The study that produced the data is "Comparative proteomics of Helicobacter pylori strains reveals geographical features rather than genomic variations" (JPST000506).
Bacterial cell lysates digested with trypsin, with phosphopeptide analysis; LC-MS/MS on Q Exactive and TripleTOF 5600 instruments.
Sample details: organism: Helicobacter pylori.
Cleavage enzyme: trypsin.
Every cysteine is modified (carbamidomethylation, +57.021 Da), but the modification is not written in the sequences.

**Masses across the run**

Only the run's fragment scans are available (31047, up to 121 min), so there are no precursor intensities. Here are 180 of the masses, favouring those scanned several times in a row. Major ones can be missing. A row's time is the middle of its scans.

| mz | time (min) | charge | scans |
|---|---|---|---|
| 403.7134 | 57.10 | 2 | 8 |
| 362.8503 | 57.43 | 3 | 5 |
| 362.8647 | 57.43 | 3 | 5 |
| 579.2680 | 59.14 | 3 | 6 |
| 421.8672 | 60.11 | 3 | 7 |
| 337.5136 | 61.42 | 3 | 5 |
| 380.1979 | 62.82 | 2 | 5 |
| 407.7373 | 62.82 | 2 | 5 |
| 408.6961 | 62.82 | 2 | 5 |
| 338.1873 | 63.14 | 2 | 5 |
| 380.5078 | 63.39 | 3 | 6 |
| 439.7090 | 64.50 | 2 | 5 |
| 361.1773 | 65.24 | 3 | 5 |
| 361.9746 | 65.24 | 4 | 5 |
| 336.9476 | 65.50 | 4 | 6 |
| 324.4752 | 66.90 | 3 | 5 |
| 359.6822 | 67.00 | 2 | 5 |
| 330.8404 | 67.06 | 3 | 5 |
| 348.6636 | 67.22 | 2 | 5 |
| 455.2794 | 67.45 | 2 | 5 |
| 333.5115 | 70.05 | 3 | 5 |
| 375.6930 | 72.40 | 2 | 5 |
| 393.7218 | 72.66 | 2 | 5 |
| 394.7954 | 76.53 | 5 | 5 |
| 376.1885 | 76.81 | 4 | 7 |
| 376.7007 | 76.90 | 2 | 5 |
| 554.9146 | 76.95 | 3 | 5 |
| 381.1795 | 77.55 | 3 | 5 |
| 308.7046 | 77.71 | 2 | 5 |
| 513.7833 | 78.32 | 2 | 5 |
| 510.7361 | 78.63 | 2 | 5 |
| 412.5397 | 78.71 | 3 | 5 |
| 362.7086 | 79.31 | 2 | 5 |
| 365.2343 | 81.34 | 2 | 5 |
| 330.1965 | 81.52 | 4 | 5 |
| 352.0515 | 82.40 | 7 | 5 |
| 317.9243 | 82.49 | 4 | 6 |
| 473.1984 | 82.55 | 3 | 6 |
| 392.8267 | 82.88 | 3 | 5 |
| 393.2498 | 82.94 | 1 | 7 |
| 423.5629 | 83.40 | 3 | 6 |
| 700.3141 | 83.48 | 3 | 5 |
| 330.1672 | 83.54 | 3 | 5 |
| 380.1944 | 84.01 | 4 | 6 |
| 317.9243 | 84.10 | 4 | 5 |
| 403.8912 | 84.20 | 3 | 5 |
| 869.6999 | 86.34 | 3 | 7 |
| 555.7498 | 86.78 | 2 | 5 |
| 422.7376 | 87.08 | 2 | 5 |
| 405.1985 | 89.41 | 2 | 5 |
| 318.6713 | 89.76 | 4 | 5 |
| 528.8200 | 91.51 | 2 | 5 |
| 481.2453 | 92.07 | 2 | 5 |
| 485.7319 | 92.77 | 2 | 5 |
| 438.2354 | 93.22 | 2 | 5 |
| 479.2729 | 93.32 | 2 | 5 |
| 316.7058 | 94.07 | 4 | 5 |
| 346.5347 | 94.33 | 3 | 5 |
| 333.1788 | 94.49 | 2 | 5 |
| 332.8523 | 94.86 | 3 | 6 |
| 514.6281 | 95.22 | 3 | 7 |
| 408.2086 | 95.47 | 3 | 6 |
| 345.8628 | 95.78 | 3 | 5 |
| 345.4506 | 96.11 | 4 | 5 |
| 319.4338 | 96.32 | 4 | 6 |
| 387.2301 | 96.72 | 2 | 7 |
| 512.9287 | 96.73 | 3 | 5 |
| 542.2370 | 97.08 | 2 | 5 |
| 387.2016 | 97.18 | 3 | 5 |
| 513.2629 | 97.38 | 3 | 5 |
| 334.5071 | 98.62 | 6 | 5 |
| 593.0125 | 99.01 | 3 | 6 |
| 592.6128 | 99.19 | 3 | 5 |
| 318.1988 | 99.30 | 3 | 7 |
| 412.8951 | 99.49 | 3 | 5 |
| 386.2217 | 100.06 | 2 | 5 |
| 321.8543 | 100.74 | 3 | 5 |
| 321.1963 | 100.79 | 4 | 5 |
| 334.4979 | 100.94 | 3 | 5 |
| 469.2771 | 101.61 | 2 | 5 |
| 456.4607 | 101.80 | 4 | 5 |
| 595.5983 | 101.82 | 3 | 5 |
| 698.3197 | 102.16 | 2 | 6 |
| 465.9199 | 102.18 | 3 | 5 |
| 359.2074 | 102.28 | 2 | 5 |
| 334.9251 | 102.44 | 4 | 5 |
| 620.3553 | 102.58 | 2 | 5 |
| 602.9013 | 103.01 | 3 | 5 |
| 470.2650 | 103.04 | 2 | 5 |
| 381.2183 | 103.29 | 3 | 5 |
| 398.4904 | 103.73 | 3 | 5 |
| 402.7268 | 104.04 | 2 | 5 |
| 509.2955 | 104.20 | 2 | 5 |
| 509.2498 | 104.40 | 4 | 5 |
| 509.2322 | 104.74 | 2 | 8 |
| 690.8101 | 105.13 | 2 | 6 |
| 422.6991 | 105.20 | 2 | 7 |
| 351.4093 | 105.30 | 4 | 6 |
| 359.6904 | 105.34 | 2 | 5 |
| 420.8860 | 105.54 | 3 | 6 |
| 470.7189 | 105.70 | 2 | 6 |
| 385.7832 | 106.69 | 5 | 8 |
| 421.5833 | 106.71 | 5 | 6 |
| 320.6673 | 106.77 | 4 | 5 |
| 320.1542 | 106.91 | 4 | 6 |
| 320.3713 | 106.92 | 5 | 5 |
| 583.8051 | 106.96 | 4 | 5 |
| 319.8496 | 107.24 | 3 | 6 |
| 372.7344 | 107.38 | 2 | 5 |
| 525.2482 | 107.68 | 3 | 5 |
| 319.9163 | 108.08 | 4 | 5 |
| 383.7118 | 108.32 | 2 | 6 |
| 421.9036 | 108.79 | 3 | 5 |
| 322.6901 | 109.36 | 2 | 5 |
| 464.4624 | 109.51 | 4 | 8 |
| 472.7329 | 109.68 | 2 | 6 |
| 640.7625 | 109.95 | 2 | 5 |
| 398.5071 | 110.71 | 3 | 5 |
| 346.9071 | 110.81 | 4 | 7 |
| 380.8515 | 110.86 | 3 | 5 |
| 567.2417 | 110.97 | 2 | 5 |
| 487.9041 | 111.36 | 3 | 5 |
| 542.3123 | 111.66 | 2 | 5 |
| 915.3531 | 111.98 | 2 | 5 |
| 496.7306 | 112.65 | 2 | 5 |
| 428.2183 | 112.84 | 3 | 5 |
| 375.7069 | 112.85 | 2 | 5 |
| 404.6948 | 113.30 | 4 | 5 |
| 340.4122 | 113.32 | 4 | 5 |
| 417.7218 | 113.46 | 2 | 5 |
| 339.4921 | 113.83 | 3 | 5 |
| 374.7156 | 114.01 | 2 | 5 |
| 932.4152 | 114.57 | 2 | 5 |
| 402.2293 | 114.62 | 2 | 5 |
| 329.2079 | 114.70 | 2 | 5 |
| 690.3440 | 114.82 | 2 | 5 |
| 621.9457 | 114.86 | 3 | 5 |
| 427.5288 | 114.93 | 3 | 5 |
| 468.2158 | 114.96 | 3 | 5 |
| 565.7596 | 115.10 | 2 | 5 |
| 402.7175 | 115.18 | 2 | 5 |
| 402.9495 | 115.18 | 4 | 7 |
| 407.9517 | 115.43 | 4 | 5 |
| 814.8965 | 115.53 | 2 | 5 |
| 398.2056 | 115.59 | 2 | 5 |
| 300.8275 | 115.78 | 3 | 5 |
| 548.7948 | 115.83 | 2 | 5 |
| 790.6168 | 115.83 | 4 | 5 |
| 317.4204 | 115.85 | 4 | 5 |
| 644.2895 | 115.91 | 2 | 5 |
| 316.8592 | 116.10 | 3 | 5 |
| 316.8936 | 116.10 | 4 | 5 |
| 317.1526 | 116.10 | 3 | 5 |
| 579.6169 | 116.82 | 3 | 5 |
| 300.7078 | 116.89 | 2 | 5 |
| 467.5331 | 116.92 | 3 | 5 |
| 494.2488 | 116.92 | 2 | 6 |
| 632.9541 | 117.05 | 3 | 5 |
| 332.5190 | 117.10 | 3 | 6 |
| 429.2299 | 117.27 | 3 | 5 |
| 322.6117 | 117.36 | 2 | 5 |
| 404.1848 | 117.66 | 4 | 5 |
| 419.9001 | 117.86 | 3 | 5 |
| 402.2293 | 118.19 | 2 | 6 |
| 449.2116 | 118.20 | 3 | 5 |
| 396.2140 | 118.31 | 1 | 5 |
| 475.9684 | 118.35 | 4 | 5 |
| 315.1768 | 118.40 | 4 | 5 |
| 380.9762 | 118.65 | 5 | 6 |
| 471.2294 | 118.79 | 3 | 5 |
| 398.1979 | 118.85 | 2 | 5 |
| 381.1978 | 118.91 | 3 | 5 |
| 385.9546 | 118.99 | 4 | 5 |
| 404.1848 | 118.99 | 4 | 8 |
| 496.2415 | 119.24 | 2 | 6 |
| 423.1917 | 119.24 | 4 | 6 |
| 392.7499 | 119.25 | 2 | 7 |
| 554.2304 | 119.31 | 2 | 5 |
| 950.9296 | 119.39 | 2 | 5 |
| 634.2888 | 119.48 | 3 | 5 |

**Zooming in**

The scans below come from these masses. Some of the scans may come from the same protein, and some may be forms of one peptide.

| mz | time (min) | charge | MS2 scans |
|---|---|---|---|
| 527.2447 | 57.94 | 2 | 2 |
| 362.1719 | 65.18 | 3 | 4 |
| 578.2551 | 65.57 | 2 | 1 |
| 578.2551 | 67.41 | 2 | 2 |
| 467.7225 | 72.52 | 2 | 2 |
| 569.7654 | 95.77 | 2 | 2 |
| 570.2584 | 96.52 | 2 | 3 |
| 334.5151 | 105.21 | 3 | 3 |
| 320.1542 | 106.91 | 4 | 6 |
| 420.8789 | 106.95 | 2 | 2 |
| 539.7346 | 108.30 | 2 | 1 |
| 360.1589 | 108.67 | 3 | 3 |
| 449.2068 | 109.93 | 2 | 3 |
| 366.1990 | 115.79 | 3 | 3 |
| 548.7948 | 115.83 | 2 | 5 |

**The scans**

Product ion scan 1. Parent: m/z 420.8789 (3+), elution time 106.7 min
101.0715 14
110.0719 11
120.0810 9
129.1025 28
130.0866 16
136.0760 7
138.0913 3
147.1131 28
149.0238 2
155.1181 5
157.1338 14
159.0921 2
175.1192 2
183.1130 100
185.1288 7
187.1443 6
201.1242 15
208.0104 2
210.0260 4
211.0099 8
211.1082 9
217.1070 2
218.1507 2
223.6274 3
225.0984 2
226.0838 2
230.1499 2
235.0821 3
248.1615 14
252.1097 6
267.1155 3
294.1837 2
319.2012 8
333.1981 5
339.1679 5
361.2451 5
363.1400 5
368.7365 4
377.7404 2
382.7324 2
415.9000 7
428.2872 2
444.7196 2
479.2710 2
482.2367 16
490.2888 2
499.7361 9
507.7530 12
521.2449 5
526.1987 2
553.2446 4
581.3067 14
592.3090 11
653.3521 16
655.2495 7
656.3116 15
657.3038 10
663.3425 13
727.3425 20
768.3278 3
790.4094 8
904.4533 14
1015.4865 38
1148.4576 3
Explained peaks: 147.1131 (y1 +K), 248.1615 (y2 +T), 361.2451 (y3 +I), 490.2888 (y4 +E), 653.3521 (y5 +Y), 790.4094 (y6 +H), 904.4533 (y7 +N), 129.1025 (y1-H2O), 130.0866 (y1-NH3), 230.1499 (y2-H2O), 1015.4865 (y8-NH3), 507.7530 (y8-H2O²⁺), 211.1082 (b2-H2O), 339.1679 (b3-H2O), 201.1242 (a2), 101.0715 (imm(Q)), 110.0719 (imm(H)), 136.0760 (imm(Y))
Candidate peptides:
1. EVQNHYEITK, near certain

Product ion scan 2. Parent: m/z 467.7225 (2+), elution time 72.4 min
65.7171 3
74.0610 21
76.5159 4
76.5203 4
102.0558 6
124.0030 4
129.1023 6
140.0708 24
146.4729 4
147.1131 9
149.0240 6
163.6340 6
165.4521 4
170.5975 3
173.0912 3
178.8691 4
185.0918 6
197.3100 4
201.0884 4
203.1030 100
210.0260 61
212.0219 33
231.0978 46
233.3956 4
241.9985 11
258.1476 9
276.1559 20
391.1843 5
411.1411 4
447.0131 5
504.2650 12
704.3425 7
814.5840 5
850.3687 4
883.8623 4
Explained peaks: 147.1131 (y1 +K), 276.1559 (y2 +E), 391.1843 (y3 +D), 504.2650 (y4 +L), 704.3425 (y6 +AE), 231.0978 (b2 +TE), 129.1023 (y1-H2O), 258.1476 (y2-H2O), 74.0610 (a1), 203.1030 (a2), 173.0912 (internal EA-CO), 201.0884 (internal EA), 102.0558 (imm(E))
Candidate peptides:
1. TEAELDEK, near certain

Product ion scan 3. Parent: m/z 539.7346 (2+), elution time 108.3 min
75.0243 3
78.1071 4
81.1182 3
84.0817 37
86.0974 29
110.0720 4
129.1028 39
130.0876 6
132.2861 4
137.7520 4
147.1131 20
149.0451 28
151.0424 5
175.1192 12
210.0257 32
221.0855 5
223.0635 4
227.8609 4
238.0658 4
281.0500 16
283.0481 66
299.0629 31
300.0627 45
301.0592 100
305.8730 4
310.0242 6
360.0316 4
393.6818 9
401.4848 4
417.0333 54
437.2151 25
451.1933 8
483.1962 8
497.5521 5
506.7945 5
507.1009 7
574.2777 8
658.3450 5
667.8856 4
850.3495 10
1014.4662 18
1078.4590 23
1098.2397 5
Explained peaks: 175.1192 (y1 +R), 437.2151 (y3 +FD), 574.2777 (y4 +H), 850.3495 (y6 +M(+15.99)E), 483.1962 (y7²⁺ +D), 451.1933 (y7-CH4SO²⁺), 1078.4590 (p), 86.0974 (imm(L/I)), 110.0720 (imm(H))
Candidate peptides:
1. LDM(+15.99)EHFDR, very likely

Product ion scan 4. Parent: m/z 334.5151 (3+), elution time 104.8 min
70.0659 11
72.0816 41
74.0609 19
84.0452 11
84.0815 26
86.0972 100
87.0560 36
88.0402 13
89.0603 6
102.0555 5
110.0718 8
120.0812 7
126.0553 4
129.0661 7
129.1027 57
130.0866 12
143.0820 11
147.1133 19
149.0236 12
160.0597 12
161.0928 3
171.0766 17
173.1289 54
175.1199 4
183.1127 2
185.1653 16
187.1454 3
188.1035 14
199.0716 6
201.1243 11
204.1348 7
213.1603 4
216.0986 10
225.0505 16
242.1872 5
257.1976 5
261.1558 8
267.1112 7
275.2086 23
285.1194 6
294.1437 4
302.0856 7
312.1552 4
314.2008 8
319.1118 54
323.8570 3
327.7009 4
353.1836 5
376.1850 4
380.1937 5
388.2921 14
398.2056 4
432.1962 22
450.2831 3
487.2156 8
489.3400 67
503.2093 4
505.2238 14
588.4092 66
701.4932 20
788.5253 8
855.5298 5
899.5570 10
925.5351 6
Explained peaks: no ion series assigned
Candidate peptides: not identified
Seems to contain ions of: NTSIVTIKK (3+), giving 147.1133 (y1), 216.0986 (b2), 275.2086 (y2), 388.2921 (y3), 489.3400 (y4), 588.4092 (y5), 701.4932 (y6), 788.5253 (y7)

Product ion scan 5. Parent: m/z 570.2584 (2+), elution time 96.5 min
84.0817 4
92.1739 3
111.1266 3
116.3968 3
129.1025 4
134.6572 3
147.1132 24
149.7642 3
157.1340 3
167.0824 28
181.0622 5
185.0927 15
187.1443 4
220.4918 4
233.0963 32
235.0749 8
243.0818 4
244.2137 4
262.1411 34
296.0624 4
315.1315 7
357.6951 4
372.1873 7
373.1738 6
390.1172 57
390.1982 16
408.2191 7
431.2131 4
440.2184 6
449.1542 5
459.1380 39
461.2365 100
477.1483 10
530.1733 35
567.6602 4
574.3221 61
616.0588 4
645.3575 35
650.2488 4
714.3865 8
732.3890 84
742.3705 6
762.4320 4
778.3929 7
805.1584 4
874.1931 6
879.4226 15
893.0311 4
Explained peaks: 147.1132 (y1 +K), 262.1411 (y2 +D), 390.1982 (y3 +Q), 461.2365 (y4 +A), 574.3221 (y5 +I), 645.3575 (y6 +A), 732.3890 (y7 +S), 879.4226 (y8 +M(+15.99)), 440.2184 (y8²⁺), 129.1025 (y1-H2O), 372.1873 (y3-H2O), 373.1738 (y3-NH3), 714.3865 (y7-H2O), 357.6951 (y7-H2O²⁺), 408.2191 (y8-CH4SO²⁺), 431.2131 (y8-H2O²⁺), 243.0818 (b2-H2O), 390.1172 (b3-H2O), 477.1483 (b4-H2O), 233.0963 (a2), 235.0749 (internal M(+15.99)S), 315.1315 (internal AQD), 84.0817 (imm(K-NH3))
Candidate peptides:
1. EMM(+15.99)SAIAQDK, near certain

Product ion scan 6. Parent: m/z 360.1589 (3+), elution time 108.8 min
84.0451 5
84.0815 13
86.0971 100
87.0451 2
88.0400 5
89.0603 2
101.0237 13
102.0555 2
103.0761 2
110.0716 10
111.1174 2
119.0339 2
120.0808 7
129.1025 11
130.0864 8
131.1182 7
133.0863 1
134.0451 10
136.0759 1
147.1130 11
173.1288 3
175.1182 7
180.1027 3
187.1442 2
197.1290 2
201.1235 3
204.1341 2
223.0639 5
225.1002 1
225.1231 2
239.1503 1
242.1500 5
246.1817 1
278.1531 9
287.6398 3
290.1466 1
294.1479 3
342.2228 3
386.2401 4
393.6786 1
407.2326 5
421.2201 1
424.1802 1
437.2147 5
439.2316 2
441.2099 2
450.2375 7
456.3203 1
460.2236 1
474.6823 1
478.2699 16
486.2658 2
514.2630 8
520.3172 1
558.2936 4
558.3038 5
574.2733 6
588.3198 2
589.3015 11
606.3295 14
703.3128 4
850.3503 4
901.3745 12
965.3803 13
The same neutral mass as scan 3, at another charge. Recurring here: that scan's y1, y3, y4 and y6.
Explained peaks: 175.1182 (y1 +R), 290.1466 (y2 +D), 437.2147 (y3 +F), 574.2733 (y4 +H), 287.6398 (y4²⁺), 703.3128 (y5 +E), 850.3503 (y6 +M(+15.99)), 965.3803 (y7 +D), 901.3745 (y7-CH4SO), 474.6823 (y7-NH3²⁺), 201.1235 (a2), 84.0451 (imm(E-H2O)), 86.0971 (imm(L/I)), 88.0400 (imm(D)), 102.0555 (imm(E)), 110.0716 (imm(H)), 120.0808 (imm(F))
Candidate peptides:
1. LDM(+15.99)EHFDR, near certain

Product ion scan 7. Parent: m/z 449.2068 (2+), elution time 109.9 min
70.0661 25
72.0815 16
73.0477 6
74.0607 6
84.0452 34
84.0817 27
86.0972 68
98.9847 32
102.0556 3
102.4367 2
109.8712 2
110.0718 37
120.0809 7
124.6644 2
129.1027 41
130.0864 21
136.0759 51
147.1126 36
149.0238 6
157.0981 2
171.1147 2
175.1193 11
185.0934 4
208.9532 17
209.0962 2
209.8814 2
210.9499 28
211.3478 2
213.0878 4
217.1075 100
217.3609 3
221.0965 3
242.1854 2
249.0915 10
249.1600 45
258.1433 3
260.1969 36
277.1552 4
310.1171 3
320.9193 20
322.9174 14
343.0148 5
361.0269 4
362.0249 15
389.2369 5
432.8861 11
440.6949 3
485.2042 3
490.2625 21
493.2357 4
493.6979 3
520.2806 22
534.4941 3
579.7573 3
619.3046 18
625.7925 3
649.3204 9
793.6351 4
Explained peaks: 147.1126 (y1 +K), 260.1969 (y2 +L), 389.2369 (y3 +E), 520.2806 (y4 +M), 649.3204 (y5 +E), 249.0915 (b2 +M(+15.99)T), 129.1027 (y1-H2O), 130.0864 (y1-NH3), 242.1854 (y2-H2O), 185.0934 (b2-CH4SO), 221.0965 (a2), 440.6949 (p-NH3²⁺), 74.0607 (imm(T)), 84.0452 (imm(E-H2O)), 84.0817 (imm(K-NH3)), 86.0972 (imm(L/I)), 102.0556 (imm(E))
Candidate peptides:
1. M(+15.99)TEMELK, near certain

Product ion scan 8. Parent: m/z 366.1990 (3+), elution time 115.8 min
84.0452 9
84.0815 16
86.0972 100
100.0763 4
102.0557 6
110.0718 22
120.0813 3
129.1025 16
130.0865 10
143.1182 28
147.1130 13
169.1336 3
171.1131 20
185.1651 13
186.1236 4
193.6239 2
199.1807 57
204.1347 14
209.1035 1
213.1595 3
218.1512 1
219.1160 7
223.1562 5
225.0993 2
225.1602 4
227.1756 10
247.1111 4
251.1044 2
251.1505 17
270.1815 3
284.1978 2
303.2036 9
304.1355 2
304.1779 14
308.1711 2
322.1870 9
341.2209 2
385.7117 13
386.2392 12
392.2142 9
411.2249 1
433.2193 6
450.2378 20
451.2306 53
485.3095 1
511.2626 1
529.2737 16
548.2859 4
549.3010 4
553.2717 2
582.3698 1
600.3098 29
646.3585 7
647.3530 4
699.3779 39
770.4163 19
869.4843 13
Explained peaks: 147.1130 (y1 +K), 204.1347 (y2 +G), 303.2036 (y3 +V), 450.2378 (y4 +M(+15.99)), 549.3010 (y5 +V), 646.3585 (y6 +P), 251.1505 (b2 +HL), 322.1870 (b3 +A), 451.2306 (b4 +E), 548.2859 (b5 +P), 647.3530 (b6 +V), 129.1025 (y1-H2O), 130.0865 (y1-NH3), 186.1236 (y2-H2O), 386.2392 (y4-CH4SO), 485.3095 (y5-CH4SO), 304.1779 (b3-H2O), 433.2193 (b4-H2O), 223.1562 (a2), 219.1160 (internal VM(+15.99)-CO), 247.1111 (internal VM(+15.99)), 304.1355 (internal M(+15.99)VG), 411.2249 (internal LAEP), 84.0452 (imm(E-H2O)), 84.0815 (imm(K-NH3)), 86.0972 (imm(L/I)), 102.0557 (imm(E)), 110.0718 (imm(H))
Candidate peptides:
1. HLAEPVM(+15.99)VGK, near certain
Another precursor seems to contribute: LIVAVAHSSAK (3+), giving 218.1512 (y2), 227.1756 (b2), 392.2142 (y4), 529.2737 (y5), 600.3098 (y6), 699.3779 (y7), 770.4163 (y8), 869.4843 (y9)

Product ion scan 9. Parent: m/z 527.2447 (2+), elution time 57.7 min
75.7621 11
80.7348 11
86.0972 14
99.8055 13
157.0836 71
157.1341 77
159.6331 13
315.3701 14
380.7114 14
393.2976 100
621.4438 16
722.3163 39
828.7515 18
Explained peaks: 722.3163 (y6), 157.1341 (a2), 86.0972 (imm(L/I))
Candidate peptides:
1. ALM(+15.99)GTNM(+15.99)QR, toss-up

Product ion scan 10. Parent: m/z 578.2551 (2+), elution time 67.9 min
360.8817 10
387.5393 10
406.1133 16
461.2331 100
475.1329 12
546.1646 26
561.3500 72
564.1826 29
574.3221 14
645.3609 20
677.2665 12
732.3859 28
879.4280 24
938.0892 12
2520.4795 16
Compared with scan 5, this peptide measures about 15.99 Da heavier. Shared peaks include scan 5's y4, y5, y6, y7 and y8.
Explained peaks: 461.2331 (y4), 574.3221 (y5 +I), 645.3609 (y6 +A), 732.3859 (y7 +S), 879.4280 (y8 +M(+15.99)), 406.1133 (b3-H2O), 564.1826 (b5-H2O), 677.2665 (b6-H2O)
Candidate peptides:
1. EM(+15.99)M(+15.99)SAIAQDK, near certain

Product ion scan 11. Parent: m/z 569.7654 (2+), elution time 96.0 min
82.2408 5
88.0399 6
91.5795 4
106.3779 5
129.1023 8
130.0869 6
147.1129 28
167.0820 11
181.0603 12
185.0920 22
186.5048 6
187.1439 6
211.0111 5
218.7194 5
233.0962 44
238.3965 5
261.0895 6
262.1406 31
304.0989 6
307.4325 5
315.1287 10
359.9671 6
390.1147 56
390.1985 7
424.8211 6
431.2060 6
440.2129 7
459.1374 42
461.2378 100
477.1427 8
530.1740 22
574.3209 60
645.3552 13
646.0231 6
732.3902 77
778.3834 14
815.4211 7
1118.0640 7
Explained peaks: 147.1129 (y1 +K), 262.1406 (y2 +D), 390.1985 (y3 +Q), 461.2378 (y4 +A), 574.3209 (y5 +I), 645.3552 (y6 +A), 261.0895 (b2 +EM), 129.1023 (y1-H2O), 130.0869 (y1-NH3), 233.0962 (a2), 315.1287 (internal AQD), 88.0399 (imm(D))
Candidate peptides:
1. EMMTAIAQDK with an M+1 precursor, very likely

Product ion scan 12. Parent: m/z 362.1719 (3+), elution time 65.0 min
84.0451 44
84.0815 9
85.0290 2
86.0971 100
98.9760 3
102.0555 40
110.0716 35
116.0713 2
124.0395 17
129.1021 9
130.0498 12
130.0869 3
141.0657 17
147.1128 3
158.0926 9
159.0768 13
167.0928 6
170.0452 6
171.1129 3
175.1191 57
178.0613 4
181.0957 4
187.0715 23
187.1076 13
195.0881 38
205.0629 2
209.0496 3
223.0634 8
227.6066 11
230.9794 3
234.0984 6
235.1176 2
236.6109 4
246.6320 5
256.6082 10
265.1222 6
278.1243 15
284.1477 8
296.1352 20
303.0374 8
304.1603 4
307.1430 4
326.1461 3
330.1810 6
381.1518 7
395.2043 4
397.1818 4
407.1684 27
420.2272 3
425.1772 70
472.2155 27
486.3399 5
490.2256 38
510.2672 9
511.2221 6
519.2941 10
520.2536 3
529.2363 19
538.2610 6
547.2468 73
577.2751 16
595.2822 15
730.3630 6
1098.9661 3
Explained peaks: 175.1191 (y1 +R), 304.1603 (y2 +E), 181.0957 (y3²⁺ +G), 490.2256 (y4 +E), 547.2468 (y5 +G), 195.0881 (b2 +GH), 296.1352 (b3 +T), 425.1772 (b4 +E), 538.2610 (b5 +L), 595.2822 (b6 +G), 158.0926 (y1-NH3), 472.2155 (y4-H2O), 236.6109 (y4-H2O²⁺), 529.2363 (y5-H2O), 265.1222 (y5-H2O²⁺), 278.1243 (b3-H2O), 407.1684 (b4-H2O), 520.2536 (b5-H2O), 577.2751 (b6-H2O), 167.0928 (a2), 397.1818 (a4), 510.2672 (a5), 159.0768 (internal GE-CO), 171.1129 (internal LG), 187.0715 (internal GE), 84.0451 (imm(E-H2O)), 86.0971 (imm(L/I)), 102.0555 (imm(E)), 110.0716 (imm(H))
Candidate peptides:
1. GHTELGEGER, near certain

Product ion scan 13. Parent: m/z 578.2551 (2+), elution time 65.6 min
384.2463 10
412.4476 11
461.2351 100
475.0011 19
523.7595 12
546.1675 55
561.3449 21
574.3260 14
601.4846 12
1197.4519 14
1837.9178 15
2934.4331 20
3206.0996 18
Explained peaks: 461.2351 (y4), 574.3260 (y5 +I)
Candidate peptides:
1. EM(+15.99)M(+15.99)SAIAQDK, toss-up

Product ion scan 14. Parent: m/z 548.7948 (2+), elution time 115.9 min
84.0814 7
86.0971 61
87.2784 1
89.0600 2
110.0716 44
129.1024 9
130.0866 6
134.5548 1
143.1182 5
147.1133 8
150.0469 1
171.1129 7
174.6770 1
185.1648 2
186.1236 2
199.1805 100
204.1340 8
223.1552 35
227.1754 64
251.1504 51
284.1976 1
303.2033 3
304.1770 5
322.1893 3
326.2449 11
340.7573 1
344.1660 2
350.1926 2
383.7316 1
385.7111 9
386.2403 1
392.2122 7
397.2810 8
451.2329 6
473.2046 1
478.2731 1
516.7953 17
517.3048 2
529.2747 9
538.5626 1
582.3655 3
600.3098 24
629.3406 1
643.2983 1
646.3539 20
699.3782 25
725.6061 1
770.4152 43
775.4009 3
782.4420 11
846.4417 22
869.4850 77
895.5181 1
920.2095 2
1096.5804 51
The same neutral mass as scan 8, in a different charge state and at about the same time. Recurring here: that scan's b2, b3, b4, y1, y2, y3 and y6.
Explained peaks: 147.1133 (y1 +K), 204.1340 (y2 +G), 303.2033 (y3 +V), 646.3539 (y6 +PVM(+15.99)), 775.4009 (y7 +E), 846.4417 (y8 +A), 251.1504 (b2 +HL), 322.1893 (b3 +A), 451.2329 (b4 +E), 129.1024 (y1-H2O), 130.0866 (y1-NH3), 186.1236 (y2-H2O), 386.2403 (y4-CH4SO), 582.3655 (y6-CH4SO), 782.4420 (y8-CH4SO), 304.1770 (b3-H2O), 629.3406 (b6-H2O), 223.1552 (a2), 516.7953 (p-CH4SO²⁺), 1096.5804 (p), 344.1660 (internal PVM(+15.99)), 473.2046 (internal EPVM(+15.99)), 84.0814 (imm(K-NH3)), 86.0971 (imm(L/I)), 110.0716 (imm(H))
Candidate peptides:
1. HLAEPVM(+15.99)VGK, near certain
Another precursor seems to contribute: LIVAVAHSSAK (2+), giving 227.1754 (b2), 326.2449 (b3), 392.2122 (y4), 397.2810 (b4), 529.2747 (y5), 600.3098 (y6), 699.3782 (y7), 770.4152 (y8), 869.4850 (y9)

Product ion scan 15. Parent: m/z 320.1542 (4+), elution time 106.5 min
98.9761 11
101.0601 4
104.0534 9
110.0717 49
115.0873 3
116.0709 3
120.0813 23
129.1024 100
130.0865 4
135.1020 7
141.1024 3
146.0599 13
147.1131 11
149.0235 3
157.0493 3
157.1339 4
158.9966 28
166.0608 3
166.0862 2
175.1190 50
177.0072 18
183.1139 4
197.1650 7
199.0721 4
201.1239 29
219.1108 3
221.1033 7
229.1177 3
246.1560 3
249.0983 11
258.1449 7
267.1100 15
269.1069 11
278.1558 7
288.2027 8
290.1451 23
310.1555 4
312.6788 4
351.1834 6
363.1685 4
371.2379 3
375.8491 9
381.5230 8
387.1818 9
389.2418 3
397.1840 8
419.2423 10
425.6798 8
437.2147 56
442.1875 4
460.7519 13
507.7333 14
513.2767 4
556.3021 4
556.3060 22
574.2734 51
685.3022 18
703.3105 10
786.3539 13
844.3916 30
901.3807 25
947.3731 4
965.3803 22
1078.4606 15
Relative to scan 6, the neutral mass is about 199.13 Da heavier. Recurring here: scan 6's y1, y2, y3, y4, y5 and y7.
Explained peaks: 175.1190 (y1 +R), 290.1451 (y2 +D), 437.2147 (y3 +F), 219.1108 (y3²⁺), 574.2734 (y4 +H), 703.3105 (y5 +E), 425.6798 (y6²⁺ +M(+15.99)), 965.3803 (y7 +D), 1078.4606 (y8 +L), 685.3022 (y5-H2O), 786.3539 (y6-CH4SO), 901.3807 (y7-CH4SO), 947.3731 (y7-H2O), 183.1139 (b2-NH3), 104.0534 (imm(M)), 110.0717 (imm(H)), 120.0813 (imm(F))
Candidate peptides:
1. AKLDM(+15.99)EHFDR, near certain

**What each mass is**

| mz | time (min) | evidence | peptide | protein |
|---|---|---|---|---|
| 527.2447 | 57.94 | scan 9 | ALM(+15.99)GTNM(+15.99)QR (uncertain) | rpoBC, if the peptide is right |
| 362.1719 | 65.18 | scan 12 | GHTELGEGER | DNA primase small subunit domain protein (A0A377RL45) |
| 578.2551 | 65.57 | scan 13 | EM(+15.99)M(+15.99)SAIAQDK (uncertain) | a variant or close relative of rpoBC, if the peptide is right |
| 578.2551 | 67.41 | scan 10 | EM(+15.99)M(+15.99)SAIAQDK | a variant or close relative of rpoBC |
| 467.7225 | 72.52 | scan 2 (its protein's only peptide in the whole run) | TEAELDEK | Outer membrane protein (A0AAE7TR52) (rests on one peptide) |
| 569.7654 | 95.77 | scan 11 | EMMTAIAQDK with an M+1 precursor | rpoBC |
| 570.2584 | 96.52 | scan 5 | EMM(+15.99)SAIAQDK | a variant or close relative of rpoBC |
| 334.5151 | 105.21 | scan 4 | unlabelled | - |
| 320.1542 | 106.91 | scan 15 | AKLDM(+15.99)EHFDR | rpoBC |
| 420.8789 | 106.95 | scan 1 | EVQNHYEITK | rpoBC |
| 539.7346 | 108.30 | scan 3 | LDM(+15.99)EHFDR | rpoBC |
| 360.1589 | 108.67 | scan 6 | LDM(+15.99)EHFDR | rpoBC |
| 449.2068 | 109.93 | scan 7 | M(+15.99)TEMELK | DNA primase small subunit domain protein (A0A377RL45) |
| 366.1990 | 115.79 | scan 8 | HLAEPVM(+15.99)VGK | rpoBC |
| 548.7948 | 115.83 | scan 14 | HLAEPVM(+15.99)VGK | rpoBC |

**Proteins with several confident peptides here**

- Scans 1, 3, 5, 6, 8, 10, 11, 14 and 15: 6 peptides of Bifunctional DNA-directed RNA polymerase subunit beta-beta' (rpoBC, O25806) or of its close relatives. Scans 9 and 13 may belong here too.
- Scans 7 and 12: 2 peptides of DNA primase small subunit domain protein (NCTC13094_00476, A0A377RL45). These scans cover residues 1-7 and 120-129 of its 180 residues.